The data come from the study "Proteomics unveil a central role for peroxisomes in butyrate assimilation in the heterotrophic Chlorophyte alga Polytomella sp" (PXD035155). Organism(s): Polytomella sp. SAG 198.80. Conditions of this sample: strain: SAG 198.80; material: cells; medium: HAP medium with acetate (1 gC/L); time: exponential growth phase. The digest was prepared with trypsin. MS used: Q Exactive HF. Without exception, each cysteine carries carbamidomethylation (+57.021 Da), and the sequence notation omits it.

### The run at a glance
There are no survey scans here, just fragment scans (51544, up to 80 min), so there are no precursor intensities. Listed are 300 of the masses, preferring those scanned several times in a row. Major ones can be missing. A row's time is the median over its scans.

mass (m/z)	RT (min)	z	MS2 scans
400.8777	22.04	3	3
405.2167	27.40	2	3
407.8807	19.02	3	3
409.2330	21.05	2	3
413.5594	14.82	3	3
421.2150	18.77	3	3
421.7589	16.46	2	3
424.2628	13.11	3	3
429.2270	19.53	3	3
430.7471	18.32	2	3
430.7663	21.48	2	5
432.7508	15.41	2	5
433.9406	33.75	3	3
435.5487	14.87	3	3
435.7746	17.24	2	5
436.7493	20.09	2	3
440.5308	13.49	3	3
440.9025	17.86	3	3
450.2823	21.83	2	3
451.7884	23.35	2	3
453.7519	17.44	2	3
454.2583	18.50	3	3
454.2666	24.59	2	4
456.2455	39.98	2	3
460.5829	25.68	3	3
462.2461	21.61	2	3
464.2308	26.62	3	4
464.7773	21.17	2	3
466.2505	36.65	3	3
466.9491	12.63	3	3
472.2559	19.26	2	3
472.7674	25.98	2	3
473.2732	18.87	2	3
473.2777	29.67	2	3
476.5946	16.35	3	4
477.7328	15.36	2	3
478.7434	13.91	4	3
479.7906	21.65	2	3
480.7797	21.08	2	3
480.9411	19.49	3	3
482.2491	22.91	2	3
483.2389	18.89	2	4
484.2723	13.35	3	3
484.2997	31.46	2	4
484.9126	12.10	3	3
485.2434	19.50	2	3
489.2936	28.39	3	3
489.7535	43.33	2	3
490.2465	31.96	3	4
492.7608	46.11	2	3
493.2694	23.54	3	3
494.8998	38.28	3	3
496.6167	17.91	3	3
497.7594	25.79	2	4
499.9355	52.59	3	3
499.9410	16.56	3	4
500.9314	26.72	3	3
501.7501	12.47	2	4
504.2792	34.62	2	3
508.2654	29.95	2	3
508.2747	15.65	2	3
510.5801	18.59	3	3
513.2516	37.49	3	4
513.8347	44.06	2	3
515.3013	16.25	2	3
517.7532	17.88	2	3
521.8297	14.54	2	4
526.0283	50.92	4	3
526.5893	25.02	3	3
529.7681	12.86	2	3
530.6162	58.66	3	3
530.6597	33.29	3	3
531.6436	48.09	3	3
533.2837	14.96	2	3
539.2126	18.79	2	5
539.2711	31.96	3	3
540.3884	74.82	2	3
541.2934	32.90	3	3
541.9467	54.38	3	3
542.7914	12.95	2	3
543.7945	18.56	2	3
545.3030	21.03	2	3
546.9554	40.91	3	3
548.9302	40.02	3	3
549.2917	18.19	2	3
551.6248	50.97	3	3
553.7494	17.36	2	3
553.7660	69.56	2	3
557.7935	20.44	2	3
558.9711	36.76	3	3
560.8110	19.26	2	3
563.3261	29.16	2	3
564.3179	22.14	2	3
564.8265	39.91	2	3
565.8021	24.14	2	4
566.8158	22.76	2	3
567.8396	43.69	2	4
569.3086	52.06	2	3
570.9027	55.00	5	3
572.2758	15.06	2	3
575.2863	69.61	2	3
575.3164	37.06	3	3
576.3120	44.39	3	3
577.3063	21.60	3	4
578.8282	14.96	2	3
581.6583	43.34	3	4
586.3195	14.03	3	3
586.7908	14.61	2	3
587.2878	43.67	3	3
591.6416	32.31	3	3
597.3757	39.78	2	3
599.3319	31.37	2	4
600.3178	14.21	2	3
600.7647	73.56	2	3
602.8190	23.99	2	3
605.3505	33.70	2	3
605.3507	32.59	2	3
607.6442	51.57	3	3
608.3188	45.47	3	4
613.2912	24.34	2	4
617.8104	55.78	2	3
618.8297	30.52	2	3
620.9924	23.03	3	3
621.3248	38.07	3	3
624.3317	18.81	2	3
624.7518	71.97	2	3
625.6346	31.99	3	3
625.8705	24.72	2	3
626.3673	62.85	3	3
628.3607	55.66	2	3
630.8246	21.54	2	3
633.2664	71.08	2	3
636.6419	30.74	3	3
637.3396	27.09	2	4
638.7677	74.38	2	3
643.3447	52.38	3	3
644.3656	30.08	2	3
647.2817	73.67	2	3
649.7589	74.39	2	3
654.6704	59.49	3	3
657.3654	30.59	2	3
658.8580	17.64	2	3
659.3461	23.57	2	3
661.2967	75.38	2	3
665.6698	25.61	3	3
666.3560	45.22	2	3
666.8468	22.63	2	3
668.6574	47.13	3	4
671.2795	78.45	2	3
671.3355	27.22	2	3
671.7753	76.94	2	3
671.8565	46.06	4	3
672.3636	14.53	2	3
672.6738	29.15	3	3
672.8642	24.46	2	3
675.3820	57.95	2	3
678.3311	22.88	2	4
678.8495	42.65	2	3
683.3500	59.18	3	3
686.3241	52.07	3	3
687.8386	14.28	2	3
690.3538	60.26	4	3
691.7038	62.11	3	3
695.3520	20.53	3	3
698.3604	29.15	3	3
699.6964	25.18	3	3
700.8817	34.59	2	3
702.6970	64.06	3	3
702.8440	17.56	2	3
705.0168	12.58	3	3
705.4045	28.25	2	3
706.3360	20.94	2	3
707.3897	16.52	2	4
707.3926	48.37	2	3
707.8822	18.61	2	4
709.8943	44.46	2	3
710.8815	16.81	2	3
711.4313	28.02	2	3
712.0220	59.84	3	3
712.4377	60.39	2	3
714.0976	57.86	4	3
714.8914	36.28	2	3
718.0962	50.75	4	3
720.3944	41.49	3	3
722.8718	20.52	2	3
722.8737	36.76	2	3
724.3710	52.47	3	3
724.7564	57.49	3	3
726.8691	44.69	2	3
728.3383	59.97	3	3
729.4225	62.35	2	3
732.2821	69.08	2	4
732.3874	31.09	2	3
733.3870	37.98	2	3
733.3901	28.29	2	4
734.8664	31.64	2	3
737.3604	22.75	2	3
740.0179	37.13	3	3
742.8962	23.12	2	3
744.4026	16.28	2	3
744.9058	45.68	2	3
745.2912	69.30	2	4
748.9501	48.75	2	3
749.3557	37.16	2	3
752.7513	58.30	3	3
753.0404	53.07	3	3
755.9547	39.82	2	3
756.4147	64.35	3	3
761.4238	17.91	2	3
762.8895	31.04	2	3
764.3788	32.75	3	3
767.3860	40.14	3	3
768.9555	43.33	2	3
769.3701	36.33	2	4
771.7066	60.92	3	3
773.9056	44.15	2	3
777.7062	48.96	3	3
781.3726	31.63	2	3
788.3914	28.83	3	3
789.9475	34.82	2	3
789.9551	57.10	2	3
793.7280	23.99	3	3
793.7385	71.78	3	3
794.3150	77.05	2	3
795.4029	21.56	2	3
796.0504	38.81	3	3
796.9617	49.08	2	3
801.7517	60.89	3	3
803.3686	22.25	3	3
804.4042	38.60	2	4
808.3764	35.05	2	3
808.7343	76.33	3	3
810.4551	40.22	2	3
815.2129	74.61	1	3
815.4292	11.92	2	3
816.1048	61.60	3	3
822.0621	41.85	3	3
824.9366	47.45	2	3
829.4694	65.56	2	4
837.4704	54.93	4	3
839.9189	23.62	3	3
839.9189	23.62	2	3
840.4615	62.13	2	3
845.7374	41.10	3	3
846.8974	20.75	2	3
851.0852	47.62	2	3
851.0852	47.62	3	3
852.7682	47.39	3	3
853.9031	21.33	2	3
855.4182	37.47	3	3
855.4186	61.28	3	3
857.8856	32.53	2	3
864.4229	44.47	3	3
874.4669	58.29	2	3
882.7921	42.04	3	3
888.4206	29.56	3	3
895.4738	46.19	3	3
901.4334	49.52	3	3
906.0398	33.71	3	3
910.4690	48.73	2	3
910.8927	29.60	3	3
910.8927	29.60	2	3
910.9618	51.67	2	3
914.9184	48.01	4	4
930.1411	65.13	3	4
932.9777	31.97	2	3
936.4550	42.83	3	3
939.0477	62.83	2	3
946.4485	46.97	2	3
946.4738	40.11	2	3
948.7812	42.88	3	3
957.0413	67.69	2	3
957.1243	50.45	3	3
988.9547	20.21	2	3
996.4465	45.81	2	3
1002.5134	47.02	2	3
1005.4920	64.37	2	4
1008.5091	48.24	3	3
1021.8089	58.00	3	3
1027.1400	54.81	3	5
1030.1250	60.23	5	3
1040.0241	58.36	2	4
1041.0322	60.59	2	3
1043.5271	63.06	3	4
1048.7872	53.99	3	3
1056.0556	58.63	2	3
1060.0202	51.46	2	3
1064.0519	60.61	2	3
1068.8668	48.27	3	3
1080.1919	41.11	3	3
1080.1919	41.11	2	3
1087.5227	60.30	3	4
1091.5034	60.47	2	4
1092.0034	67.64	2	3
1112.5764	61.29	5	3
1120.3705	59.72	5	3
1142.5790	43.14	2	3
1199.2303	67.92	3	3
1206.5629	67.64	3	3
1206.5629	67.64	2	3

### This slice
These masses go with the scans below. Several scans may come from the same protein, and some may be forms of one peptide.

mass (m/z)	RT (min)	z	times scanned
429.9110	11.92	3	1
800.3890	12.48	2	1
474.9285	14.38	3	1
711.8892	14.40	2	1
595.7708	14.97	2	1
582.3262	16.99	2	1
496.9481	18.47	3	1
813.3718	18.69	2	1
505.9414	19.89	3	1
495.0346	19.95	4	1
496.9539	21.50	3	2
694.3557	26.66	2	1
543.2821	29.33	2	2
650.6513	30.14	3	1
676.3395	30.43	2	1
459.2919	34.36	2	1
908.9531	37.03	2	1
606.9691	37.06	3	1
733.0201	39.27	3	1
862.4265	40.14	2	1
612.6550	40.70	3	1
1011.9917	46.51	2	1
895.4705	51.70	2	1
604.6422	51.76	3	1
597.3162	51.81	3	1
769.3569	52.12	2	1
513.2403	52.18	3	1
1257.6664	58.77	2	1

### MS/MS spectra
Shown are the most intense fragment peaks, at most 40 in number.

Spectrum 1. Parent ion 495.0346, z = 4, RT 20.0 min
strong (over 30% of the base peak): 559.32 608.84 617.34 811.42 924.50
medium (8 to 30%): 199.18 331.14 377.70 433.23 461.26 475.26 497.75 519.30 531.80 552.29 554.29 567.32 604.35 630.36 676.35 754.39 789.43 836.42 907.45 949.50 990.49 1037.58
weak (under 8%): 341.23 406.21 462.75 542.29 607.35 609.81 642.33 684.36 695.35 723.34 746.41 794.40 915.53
Top candidate: LLAEKGEAHLATLAGNAAVK
How sure: probable, 90%
Other possibilities: none
Interpreted peaks: 199.18 a2, 475.26 b9(2+), 531.80 b10(2+), 542.29 y6-NH3, 559.32 y6, 567.32 b11(2+), 608.84 b12-H2O(2+), 630.36 y7, 915.53 y10, 949.50 b9

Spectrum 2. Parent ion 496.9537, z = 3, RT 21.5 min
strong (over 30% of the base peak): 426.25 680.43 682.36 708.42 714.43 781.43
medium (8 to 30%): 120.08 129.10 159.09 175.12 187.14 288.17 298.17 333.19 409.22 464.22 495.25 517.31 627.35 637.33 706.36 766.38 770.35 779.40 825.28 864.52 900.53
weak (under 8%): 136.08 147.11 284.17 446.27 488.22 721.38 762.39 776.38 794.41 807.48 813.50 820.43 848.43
Top candidate: PRPFPIVGQAPGPR
How sure: probable, 90%
Other possibilities: none
Interpreted peaks: 120.08 immonium F, 175.12 y1, 298.17 b5(2+), 409.22 y4-NH3, 426.25 y4, 680.43 a6, 682.36 y7, 708.42 b6, 781.43 y8, 807.48 b7, 864.52 b8

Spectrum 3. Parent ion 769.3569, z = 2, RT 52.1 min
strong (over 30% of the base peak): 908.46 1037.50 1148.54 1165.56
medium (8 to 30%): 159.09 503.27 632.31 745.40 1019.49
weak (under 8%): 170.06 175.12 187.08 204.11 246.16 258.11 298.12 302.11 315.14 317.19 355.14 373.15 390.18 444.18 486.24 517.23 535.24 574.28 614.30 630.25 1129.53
Top candidate: ADWQEYLEWAAR
How sure: confident, 99%
Other possibilities: none
Interpreted peaks: 159.09 immonium W, 175.12 y1, 246.16 y2, 258.11 int(QE), 302.11 int(DW), 315.14 int(WQ), 317.19 y3, 355.14 b3-H2O, 373.15 b3, 444.18 int(WQE), 486.24 y4-NH3, 503.27 y4, 535.24 int(EYLE), 574.28 y9-H2O(2+), 614.30 y5-H2O, 630.25 b5, 632.31 y5, 745.40 y6, 908.46 y7, 1019.49 y8-H2O, 1037.50 y8, 1148.54 y9-NH3, 1165.56 y9

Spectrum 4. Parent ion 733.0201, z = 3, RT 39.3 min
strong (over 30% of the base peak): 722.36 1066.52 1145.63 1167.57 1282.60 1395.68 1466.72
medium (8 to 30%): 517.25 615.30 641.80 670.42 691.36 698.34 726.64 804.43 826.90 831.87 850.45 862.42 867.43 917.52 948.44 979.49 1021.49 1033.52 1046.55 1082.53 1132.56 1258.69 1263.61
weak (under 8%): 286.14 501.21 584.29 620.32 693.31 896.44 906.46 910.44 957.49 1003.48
Top candidate: STLGDAWALDTSEKPYTWR
How sure: confident, 99%
Other possibilities: none
Interpreted peaks: 286.14 int(LGD), 584.29 y9(2+), 641.80 y10(2+), 698.34 y11(2+), 722.36 y5, 826.90 y13(2+), 850.45 y6, 862.42 y14(2+), 948.44 y16(2+), 979.49 y7, 1066.52 y8, 1167.57 y9, 1282.60 y10, 1395.68 y11, 1466.72 y12

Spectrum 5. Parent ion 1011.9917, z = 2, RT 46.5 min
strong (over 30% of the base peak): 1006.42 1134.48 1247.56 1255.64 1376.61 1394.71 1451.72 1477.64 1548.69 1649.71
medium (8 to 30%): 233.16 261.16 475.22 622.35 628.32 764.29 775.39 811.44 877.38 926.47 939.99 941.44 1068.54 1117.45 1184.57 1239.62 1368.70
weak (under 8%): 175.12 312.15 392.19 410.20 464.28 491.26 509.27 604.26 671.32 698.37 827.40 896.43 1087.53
Top candidate: FILTATEIQELCENADR
How sure: confident, 99%
Other possibilities: none
Interpreted peaks: 175.12 y1, 233.16 a2, 261.16 b2, 475.22 y4, 604.26 y5, 764.29 y6, 877.38 y7, 1006.42 y8, 1117.45 y9-NH3, 1134.48 y9, 1247.56 y10, 1376.61 y11, 1477.64 y12, 1548.69 y13, 1649.71 y14

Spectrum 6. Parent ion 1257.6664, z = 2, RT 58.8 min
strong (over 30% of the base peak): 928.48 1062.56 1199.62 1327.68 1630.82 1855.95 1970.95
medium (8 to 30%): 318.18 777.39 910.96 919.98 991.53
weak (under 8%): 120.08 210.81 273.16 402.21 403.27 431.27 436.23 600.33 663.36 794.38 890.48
Top candidate: GLFIIDPQGFVQHATINNLGFGR
How sure: confident, 99%
Other possibilities: none
Interpreted peaks: 120.08 immonium F, 318.18 b3, 403.27 a4, 431.27 b4, 436.23 y4, 600.33 y11(2+), 663.36 y6, 777.39 y7, 890.48 y8, 919.98 y17-NH3(2+), 928.48 y17(2+), 991.53 y9, 1062.56 y10, 1199.62 y11, 1327.68 y12, 1630.82 y15, 1855.95 y17, 1970.95 y18

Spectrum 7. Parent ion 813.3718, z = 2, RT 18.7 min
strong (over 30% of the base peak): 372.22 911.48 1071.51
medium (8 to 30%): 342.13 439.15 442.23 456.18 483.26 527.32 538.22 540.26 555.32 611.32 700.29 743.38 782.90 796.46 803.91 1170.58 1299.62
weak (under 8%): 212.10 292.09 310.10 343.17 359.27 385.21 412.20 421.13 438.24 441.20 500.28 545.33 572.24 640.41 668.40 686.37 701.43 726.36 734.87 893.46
Top candidate: NPDEVCPAGWQPGAK
How sure: confident, 99%
Other possibilities: none
Interpreted peaks: 212.10 b2, 310.10 b3-NH3, 342.13 int(PDE), 372.22 y4, 412.20 int(WQP), 439.15 b4-NH3, 441.20 int(PDEV), 456.18 b4, 483.26 y5-NH3, 500.28 y5, 538.22 b5-NH3, 540.26 int(PAGWQ), 726.36 y7-NH3, 743.38 y7, 911.48 y9, 1071.51 y10, 1170.58 y11, 1299.62 y12

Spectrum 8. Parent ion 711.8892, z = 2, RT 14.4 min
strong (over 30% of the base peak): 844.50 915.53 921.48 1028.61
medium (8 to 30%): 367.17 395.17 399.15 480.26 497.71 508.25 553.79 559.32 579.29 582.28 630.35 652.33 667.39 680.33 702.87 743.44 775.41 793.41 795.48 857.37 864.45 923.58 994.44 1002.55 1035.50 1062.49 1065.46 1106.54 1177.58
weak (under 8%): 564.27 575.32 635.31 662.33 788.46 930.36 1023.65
Against scan 1, this peptide measures about 554.35 Da lighter. The peaks in common include that scan's y6, y7 and y10. Moved by the same mass: that scan's b9 to 395.17 (b4 here).
Top candidate: GEAHLATLAGNAAVK
How sure: confident, 99%
Other possibilities: none
Interpreted peaks: 367.17 a4, 395.17 b4, 480.26 a5, 508.25 b5, 553.79 b12(2+), 559.32 y6, 579.29 b6, 630.35 y7, 662.33 b7-H2O, 680.33 b7, 702.87 prec-H2O(2+), 743.44 y8, 775.41 b8-H2O, 793.41 b8, 844.50 y9, 864.45 b9, 915.53 y10, 921.48 b10, 1028.61 y11, 1035.50 b11, 1106.54 b12, 1177.58 b13

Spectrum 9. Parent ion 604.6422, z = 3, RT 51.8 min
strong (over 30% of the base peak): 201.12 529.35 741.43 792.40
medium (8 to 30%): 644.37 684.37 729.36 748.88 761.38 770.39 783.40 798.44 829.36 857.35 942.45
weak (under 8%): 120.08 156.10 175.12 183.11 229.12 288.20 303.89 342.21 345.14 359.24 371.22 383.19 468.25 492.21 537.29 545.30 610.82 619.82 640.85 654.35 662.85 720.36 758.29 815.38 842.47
Top candidate: no reliable match

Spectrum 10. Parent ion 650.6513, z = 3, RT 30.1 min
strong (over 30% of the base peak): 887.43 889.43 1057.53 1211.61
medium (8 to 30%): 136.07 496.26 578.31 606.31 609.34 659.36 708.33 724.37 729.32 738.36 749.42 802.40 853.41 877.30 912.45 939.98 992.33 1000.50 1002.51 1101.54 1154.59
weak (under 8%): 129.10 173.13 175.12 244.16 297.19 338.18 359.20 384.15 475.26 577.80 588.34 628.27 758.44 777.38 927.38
Top candidate: YGYANGIGPGLYDIHSPR
How sure: confident, 99%
Other possibilities: none
Interpreted peaks: 136.07 immonium Y, 175.12 y1, 338.18 int(IHS), 359.20 y3, 384.15 b3, 496.26 y4, 577.80 y10(2+), 606.31 y11(2+), 609.34 y5, 724.37 y6, 887.43 y7, 1000.50 y8, 1057.53 y9, 1154.59 y10, 1211.61 y11

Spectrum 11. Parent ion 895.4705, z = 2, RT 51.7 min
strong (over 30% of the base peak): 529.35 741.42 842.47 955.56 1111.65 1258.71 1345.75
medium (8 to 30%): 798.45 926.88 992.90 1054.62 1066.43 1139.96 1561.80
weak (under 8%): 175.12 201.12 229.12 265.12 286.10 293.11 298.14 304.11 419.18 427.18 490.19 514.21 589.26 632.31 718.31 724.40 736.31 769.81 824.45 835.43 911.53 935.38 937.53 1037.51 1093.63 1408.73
Top candidate: DISESFGVLTPDGIALR
How sure: confident, 99%
Other possibilities: none
Interpreted peaks: 175.12 y1, 201.12 a2, 229.12 b2, 286.10 int(SES-H2O), 298.14 b3-H2O, 304.11 int(SES), 427.18 b4-H2O, 514.21 b5-H2O, 529.35 y5, 718.31 b7-H2O, 724.40 y7-NH3, 736.31 b7, 741.42 y7, 842.47 y8, 955.56 y9, 1054.62 y10, 1093.63 y11-H2O, 1111.65 y11, 1258.71 y12, 1345.75 y13

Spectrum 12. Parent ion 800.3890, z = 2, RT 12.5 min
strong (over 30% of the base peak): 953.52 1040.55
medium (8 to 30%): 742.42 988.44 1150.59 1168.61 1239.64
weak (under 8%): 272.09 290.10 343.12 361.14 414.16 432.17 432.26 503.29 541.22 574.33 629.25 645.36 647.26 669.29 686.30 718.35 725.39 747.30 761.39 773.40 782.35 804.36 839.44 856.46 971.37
Top candidate: SSDAAQSPNPAAASGIR
How sure: confident, 99%
Other possibilities: none
Interpreted peaks: 272.09 b3-H2O, 290.10 b3, 343.12 b4-H2O, 361.14 b4, 414.16 b5-H2O, 432.17 b5, 432.26 y4, 503.29 y5, 574.33 y6, 629.25 b7-H2O, 645.36 y7, 647.26 b7, 725.39 y8-NH3, 742.42 y8, 839.44 y9-NH3, 856.46 y9, 953.52 y10, 1040.55 y11, 1150.59 y12-H2O, 1168.61 y12, 1239.64 y13

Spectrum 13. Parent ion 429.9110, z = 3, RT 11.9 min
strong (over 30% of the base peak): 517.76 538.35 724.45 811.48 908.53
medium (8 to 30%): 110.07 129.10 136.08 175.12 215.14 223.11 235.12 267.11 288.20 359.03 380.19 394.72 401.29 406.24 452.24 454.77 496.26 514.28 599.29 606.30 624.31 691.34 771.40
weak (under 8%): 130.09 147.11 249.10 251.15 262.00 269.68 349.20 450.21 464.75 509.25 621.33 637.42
Top candidate: IEHPSSVHLIR
How sure: confident, 99%
Other possibilities: none
Interpreted peaks: 110.07 immonium H, 175.12 y1, 215.14 a2, 235.12 int(HP), 249.10 int(EH-H2O), 251.15 int(HL), 267.11 int(EH), 269.68 y4(2+), 288.20 y2, 349.20 y9(3+), 380.19 b3, 401.29 y3, 406.24 y7(2+), 454.77 y8(2+), 538.35 y4, 637.42 y5, 724.45 y6, 811.48 y7, 908.53 y8

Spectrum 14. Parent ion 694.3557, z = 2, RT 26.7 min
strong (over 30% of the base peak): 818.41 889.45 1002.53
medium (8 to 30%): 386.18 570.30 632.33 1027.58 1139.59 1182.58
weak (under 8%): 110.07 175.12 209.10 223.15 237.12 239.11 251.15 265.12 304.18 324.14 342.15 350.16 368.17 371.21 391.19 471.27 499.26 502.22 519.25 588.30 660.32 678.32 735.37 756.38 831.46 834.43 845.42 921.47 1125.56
Top candidate: FTHLAWIQTDR
How sure: confident, 99%
Other possibilities: none
Interpreted peaks: 110.07 immonium H, 175.12 y1, 223.15 int(HL-CO), 239.11 int(TH), 251.15 int(HL), 368.17 b3-H2O, 371.21 int(LAW), 386.18 b3, 391.19 y3, 471.27 a4, 499.26 b4, 502.22 y4-NH3, 519.25 y4, 570.30 b5, 632.33 y5, 756.38 b6, 818.41 y6, 889.45 y7, 1002.53 y8, 1139.59 y9

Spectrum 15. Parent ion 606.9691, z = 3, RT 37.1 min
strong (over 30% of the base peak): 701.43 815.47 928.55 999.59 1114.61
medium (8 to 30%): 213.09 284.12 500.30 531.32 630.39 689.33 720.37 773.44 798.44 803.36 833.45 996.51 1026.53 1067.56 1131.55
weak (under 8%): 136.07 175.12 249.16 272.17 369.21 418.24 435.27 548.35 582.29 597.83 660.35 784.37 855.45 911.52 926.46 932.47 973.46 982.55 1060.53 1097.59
Top candidate: YIPVGQAWVNPDCGLK via the M+2 peak
How sure: possible, 40%
Other possibilities: YIPVGQ[+0.9840]AWVNPDCGLK via the M+1 peak (unlikely, 15%)
The extra dalton could be deamidation or an isotope peak.
Interpreted peaks (top candidate): 136.07 immonium Y, 249.16 a2, 689.33 y6, 803.36 y7

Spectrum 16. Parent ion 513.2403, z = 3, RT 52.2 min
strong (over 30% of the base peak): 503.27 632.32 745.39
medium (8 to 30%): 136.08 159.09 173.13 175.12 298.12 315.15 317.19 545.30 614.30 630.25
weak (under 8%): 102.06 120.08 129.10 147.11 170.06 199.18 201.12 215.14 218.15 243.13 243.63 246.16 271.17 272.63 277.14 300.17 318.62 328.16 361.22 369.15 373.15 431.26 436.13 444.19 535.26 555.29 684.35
Same neutral mass as scan 3, at another charge and at about the same time. The peaks in common include scan 3's b3, b5, y1, y2, y3, y4, y5 and y6.
Top candidate: ADWQEYLEWAAR
How sure: confident, 99%
Other possibilities: none
Interpreted peaks: 102.06 immonium E, 136.08 immonium Y, 159.09 immonium W, 175.12 y1, 215.14 int(LE-CO), 243.13 int(LE), 243.63 y4-NH3(2+), 246.16 y2, 300.17 y3-NH3, 315.15 int(WQ), 317.19 y3, 373.15 b3, 444.19 int(WQE), 503.27 y4, 614.30 y5-H2O, 630.25 b5, 632.32 y5, 745.39 y6

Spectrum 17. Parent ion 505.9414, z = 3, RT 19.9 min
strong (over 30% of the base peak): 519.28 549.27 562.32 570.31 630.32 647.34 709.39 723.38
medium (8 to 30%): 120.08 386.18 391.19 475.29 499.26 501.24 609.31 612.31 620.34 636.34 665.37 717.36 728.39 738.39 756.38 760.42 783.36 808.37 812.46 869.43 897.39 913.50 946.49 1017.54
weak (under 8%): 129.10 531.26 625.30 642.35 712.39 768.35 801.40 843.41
Against scan 14, the neutral mass is about 128.11 Da heavier. The peaks in common include scan 14's b3, b4, b5 and b6. Moved by the same mass: that scan's y4 to 647.34 (y5 here), y5 to 760.42 (y6 here), y7 to 1017.54 (y8 here).
Top candidate: FTHLAWIQTDRK
How sure: confident, 99%
Other possibilities: none
Interpreted peaks: 120.08 immonium F, 129.10 y1-H2O, 386.18 b3, 499.26 b4, 501.24 int(QTDR), 519.28 y4, 570.31 b5, 630.32 y5-NH3, 647.34 y5, 728.39 a6, 738.39 b6-H2O, 756.38 b6, 760.42 y6, 1017.54 y8

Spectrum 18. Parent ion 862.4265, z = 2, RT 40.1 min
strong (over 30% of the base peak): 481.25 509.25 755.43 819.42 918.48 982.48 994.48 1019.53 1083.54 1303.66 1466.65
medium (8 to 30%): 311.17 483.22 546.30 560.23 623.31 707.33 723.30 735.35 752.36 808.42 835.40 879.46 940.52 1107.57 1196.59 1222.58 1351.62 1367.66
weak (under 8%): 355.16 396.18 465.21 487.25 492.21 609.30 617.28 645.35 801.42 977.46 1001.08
Top candidate: EGGLGNLTYPLM[+15.9949]SDLK
How sure: probable, 90%
Other possibilities: none
Interpreted peaks: 396.18 b5-H2O, 609.30 y5, 623.31 b7-H2O, 755.43 y7-CH4SO, 801.42 y7-H2O, 819.42 y7, 982.48 y8, 1083.54 y9

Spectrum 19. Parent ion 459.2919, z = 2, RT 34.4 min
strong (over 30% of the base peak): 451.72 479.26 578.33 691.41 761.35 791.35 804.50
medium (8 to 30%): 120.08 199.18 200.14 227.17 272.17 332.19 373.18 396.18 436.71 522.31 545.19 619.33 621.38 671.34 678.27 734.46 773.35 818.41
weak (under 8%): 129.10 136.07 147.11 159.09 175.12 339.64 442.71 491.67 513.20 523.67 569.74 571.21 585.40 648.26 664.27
Top candidate: IILNFVAK
How sure: likely, 75%
Other possibilities: none
Interpreted peaks: 120.08 immonium F, 129.10 y1-H2O, 147.11 y1, 199.18 a2, 200.14 y2-H2O, 227.17 b2, 578.33 y5, 691.41 y6, 804.50 y7

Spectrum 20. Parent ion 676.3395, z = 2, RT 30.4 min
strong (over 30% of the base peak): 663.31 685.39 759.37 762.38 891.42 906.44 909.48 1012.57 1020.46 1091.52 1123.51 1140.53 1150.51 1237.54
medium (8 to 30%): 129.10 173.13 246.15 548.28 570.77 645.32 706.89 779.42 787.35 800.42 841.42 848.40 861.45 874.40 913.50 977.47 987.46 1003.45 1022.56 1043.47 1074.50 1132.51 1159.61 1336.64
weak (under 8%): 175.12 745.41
Top candidate: LFNAFNNAVDAR
How sure: confident, 99%
Other possibilities: none
Interpreted peaks: 175.12 y1, 246.15 y2, 645.32 y6, 759.37 y7, 906.44 y8, 977.47 y9, 1074.50 y10-NH3, 1091.52 y10

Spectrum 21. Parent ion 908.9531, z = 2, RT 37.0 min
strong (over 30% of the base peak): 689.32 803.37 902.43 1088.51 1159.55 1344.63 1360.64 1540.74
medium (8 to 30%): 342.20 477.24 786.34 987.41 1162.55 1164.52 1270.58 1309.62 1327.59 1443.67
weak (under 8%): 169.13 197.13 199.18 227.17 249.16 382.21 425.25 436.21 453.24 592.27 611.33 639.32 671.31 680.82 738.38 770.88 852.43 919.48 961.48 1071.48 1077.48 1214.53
Top candidate: YIPVGQAWVNPDCGLK
How sure: confident, 99%
Other possibilities: none
Interpreted peaks: 169.13 int(PV-CO), 197.13 int(PV), 249.16 a2, 382.21 int(PVGQ), 453.24 int(PVGQA), 477.24 y4, 592.27 y5, 639.32 int(PVGQAW), 671.31 y6-H2O, 689.32 y6, 770.88 y14(2+), 786.34 y7-NH3, 803.37 y7, 902.43 y8, 1071.48 y9-NH3, 1088.51 y9, 1159.55 y10, 1270.58 y11-NH3, 1327.59 y12-NH3, 1344.63 y12, 1540.74 y14

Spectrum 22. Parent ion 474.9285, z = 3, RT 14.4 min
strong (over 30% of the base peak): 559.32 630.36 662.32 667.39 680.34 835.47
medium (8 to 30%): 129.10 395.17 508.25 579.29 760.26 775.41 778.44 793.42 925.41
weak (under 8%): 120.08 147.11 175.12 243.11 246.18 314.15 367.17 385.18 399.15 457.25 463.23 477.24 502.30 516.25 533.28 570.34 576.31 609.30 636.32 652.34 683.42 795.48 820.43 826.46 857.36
The same neutral mass as scan 8, in a different charge state and at about the same time. Recurring here: scan 8's b4, b5, b6, b7, b8, y6 and y7.
Top candidate: GEAHLATLAGNAAVK
How sure: confident, 99%
Other possibilities: none
Interpreted peaks: 129.10 y1-H2O, 147.11 y1, 243.11 int(AGN), 246.18 y2, 314.15 int(AGNA), 367.17 a4, 395.17 b4, 502.30 y5, 508.25 b5, 559.32 y6, 579.29 b6, 630.36 y7, 652.34 a7, 662.32 b7-H2O, 680.34 b7, 775.41 b8-H2O, 793.42 b8

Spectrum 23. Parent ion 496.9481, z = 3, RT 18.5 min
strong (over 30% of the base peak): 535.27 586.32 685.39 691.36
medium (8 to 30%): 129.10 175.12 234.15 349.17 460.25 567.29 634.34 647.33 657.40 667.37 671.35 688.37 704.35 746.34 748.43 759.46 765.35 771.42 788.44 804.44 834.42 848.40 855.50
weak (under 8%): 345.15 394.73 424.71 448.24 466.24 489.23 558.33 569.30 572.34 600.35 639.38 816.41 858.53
Top candidate: KLNTEVIGVSVDSK
How sure: confident, 99%
Other possibilities: none
Interpreted peaks: 129.10 y1-H2O, 234.15 y2, 349.17 y3, 448.24 y4, 535.27 y5, 558.33 a5, 586.32 b5, 634.34 y6, 657.40 a6, 667.37 b6-H2O, 685.39 b6, 691.36 y7, 804.44 y8, 855.50 b8

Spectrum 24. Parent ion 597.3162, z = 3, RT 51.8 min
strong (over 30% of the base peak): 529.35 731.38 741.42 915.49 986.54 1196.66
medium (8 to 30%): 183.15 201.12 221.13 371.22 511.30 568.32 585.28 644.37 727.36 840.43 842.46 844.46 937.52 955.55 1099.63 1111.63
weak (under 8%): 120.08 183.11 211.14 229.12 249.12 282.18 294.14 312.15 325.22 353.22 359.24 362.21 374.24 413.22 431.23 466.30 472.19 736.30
The same neutral mass as scan 11, in a different charge state and at about the same time. The peaks in common include scan 11's b2, b7, y5, y7, y8, y9 and y11.
Top candidate: DISESFGVLTPDGIALR
How sure: confident, 99%
Other possibilities: none
Interpreted peaks: 120.08 immonium F, 201.12 a2, 229.12 b2, 359.24 y3, 362.21 y7-H2O(2+), 371.22 y7(2+), 413.22 y8-NH3(2+), 529.35 y5, 644.37 y6, 736.30 b7, 741.42 y7, 842.46 y8, 955.55 y9, 1111.63 y11

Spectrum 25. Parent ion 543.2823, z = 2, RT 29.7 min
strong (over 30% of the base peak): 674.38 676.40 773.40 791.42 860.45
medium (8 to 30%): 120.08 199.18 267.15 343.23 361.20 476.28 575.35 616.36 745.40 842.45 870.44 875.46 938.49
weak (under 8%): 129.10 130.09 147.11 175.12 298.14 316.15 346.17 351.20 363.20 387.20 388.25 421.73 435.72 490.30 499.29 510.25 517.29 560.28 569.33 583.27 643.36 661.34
Top candidate: GWPEVEGALK
How sure: probable, 90%
Other possibilities: none
Interpreted peaks: 129.10 y1-H2O, 130.09 y1-NH3, 147.11 y1, 388.25 y4, 421.73 y8(2+), 517.29 y5, 616.36 y6, 745.40 y7, 842.45 y8

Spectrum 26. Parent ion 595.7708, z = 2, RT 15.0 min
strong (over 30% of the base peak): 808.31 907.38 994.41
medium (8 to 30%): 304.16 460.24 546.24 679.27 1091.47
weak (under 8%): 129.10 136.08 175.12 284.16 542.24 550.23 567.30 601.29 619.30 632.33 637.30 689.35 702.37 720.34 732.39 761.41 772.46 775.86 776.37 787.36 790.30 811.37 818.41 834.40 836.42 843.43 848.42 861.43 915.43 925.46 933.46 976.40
Top candidate: VPSVEEMDER
How sure: confident, 99%
Other possibilities: none
Interpreted peaks: 175.12 y1, 284.16 b3, 304.16 y2, 542.24 int(PSVEE), 546.24 y9(2+), 550.23 y4, 679.27 y5, 790.30 y6-H2O, 808.31 y6, 907.38 y7, 976.40 y8-H2O, 994.41 y8, 1091.47 y9

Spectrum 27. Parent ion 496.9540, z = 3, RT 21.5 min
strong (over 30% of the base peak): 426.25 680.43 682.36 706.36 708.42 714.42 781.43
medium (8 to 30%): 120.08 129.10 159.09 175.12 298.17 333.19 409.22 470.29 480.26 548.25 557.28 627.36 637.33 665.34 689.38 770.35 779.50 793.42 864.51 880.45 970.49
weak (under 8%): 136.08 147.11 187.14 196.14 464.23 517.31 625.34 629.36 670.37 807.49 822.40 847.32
Same precursor as scan 2 and at about the same time. Recurring here: that scan's b5(2+), b6, b7, b8, y1, y4, y7 and y8.
Top candidate: PRPFPIVGQAPGPR
How sure: probable, 90%
Other possibilities: none
Interpreted peaks: 120.08 immonium F, 175.12 y1, 298.17 b5(2+), 409.22 y4-NH3, 426.25 y4, 480.26 y5-NH3, 625.34 y6, 665.34 y7-NH3, 680.43 a6, 682.36 y7, 708.42 b6, 781.43 y8, 807.49 b7, 864.51 b8

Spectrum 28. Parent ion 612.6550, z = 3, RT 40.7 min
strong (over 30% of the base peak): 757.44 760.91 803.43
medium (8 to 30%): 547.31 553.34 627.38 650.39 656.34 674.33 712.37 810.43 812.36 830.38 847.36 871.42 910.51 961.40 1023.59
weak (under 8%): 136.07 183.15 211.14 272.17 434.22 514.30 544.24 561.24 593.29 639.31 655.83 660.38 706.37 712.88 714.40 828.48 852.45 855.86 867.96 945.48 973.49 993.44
Top candidate: KEGGLGNLTYPLMSDLK
How sure: probable, 90%
Other possibilities: none
Interpreted peaks: 136.07 immonium Y, 593.29 y5, 639.31 b7-NH3, 656.34 b7, 706.37 y6, 803.43 y7, 852.45 b9-H2O

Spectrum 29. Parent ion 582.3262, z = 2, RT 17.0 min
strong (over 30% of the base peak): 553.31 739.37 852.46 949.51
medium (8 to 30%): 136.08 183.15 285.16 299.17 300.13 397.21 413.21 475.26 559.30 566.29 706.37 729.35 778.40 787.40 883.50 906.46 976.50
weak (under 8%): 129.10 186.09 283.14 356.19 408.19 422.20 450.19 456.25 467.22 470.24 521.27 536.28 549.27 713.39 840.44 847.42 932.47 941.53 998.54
Top candidate: ITPLGEPPSPR
How sure: confident, 99%
Other possibilities: none
Interpreted peaks: 397.21 int(PLGE), 456.25 y4, 475.26 y9(2+), 536.28 y5-NH3, 553.31 y5, 739.37 y7, 852.46 y8, 949.51 y9

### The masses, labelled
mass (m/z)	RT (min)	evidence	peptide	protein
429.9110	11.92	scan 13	IEHPSSVHLIR	Serine/threonine-protein phosphatase (A0A7S0V3D6)
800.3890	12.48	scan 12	SSDAAQSPNPAAASGIR	Serine/threonine-protein phosphatase (A0A7S0V3D6)
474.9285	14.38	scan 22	GEAHLATLAGNAAVK	5-methyltetrahydropteroyltriglutamate--homocysteine S-methyltransferase (A0A7S0UVU7)
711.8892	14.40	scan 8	GEAHLATLAGNAAVK	5-methyltetrahydropteroyltriglutamate--homocysteine S-methyltransferase (A0A7S0UVU7)
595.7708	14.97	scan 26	VPSVEEMDER	5-methyltetrahydropteroyltriglutamate--homocysteine S-methyltransferase (A0A7S0UVU7)
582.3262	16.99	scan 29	ITPLGEPPSPR	Serine/threonine-protein phosphatase (A0A7S0V3D6)
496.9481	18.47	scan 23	KLNTEVIGVSVDSK	thioredoxin-dependent peroxiredoxin (A0A7S0UQA0)
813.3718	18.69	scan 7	NPDEVCPAGWQPGAK	thioredoxin-dependent peroxiredoxin (A0A7S0UQA0)
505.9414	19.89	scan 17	FTHLAWIQTDRK	thioredoxin-dependent peroxiredoxin (A0A7S0UQA0)
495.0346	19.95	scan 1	LLAEKGEAHLATLAGNAAVK	5-methyltetrahydropteroyltriglutamate--homocysteine S-methyltransferase (A0A7S0UVU7)
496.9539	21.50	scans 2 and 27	PRPFPIVGQAPGPR	Serine/threonine-protein phosphatase (A0A7S0V3D6)
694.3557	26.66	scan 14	FTHLAWIQTDR	thioredoxin-dependent peroxiredoxin (A0A7S0UQA0)
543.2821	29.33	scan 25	GWPEVEGALK	5-methyltetrahydropteroyltriglutamate--homocysteine S-methyltransferase (A0A7S0UVU7)
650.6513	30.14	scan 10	YGYANGIGPGLYDIHSPR	5-methyltetrahydropteroyltriglutamate--homocysteine S-methyltransferase (A0A7S0UVU7)
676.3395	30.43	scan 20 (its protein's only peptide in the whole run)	LFNAFNNAVDAR	TAP42-like protein (A0A7S0UMY0) (rests on one peptide)
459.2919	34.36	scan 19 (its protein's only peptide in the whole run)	IILNFVAK (uncertain)	Fungal lipase-type domain-containing protein (A0A7S0UJQ3), if the peptide is right (rests on one peptide)
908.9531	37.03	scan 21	YIPVGQAWVNPDCGLK	5-methyltetrahydropteroyltriglutamate--homocysteine S-methyltransferase (A0A7S0UVU7)
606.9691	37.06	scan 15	YIPVGQAWVNPDCGLK via the M+2 peak (only a guess)	5-methyltetrahydropteroyltriglutamate--homocysteine S-methyltransferase (A0A7S0UVU7), if the peptide is right
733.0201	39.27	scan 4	STLGDAWALDTSEKPYTWR	Serine/threonine-protein phosphatase (A0A7S0V3D6)
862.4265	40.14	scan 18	EGGLGNLTYPLM[+15.9949]SDLK	thioredoxin-dependent peroxiredoxin (A0A7S0UQA0)
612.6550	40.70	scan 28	KEGGLGNLTYPLMSDLK	thioredoxin-dependent peroxiredoxin (A0A7S0UQA0)
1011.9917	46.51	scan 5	FILTATEIQELCENADR	Serine/threonine-protein phosphatase (A0A7S0V3D6)
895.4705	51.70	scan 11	DISESFGVLTPDGIALR	thioredoxin-dependent peroxiredoxin (A0A7S0UQA0)
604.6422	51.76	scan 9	unknown	-
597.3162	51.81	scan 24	DISESFGVLTPDGIALR	thioredoxin-dependent peroxiredoxin (A0A7S0UQA0)
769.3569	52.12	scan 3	ADWQEYLEWAAR	5-methyltetrahydropteroyltriglutamate--homocysteine S-methyltransferase (A0A7S0UVU7)
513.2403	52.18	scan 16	ADWQEYLEWAAR	5-methyltetrahydropteroyltriglutamate--homocysteine S-methyltransferase (A0A7S0UVU7)
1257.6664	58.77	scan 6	GLFIIDPQGFVQHATINNLGFGR	thioredoxin-dependent peroxiredoxin (A0A7S0UQA0)

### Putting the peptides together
- Scans 1, 3, 8, 10, 16, 21, 22, 25 and 26: 7 peptides of 5-methyltetrahydropteroyltriglutamate--homocysteine S-methyltransferase (PPAR00522_LOCUS6265, A0A7S0UVU7, Polytomella parva). These scans cover residues 646-657, 716-743, 750-765, 768-777 and 789-808 of its 828 residues. Scan 15 may belong here too.
- Scans 2, 4, 5, 12, 13, 27 and 29: 6 peptides of Serine/threonine-protein phosphatase (PPAR00522_LOCUS13700, A0A7S0V3D6, Polytomella parva). These scans cover residues 14-27, 62-78, 99-109, 186-204, 571-587 and 661-671 of its 909 residues.
- Scans 6, 7, 11, 14, 17, 18, 23, 24 and 28: 8 peptides of thioredoxin-dependent peroxiredoxin (PPAR00522_LOCUS1529, A0A7S0UQA0, Polytomella parva). These scans cover residues 113-154, 156-195 and 213-227 of its 243 residues.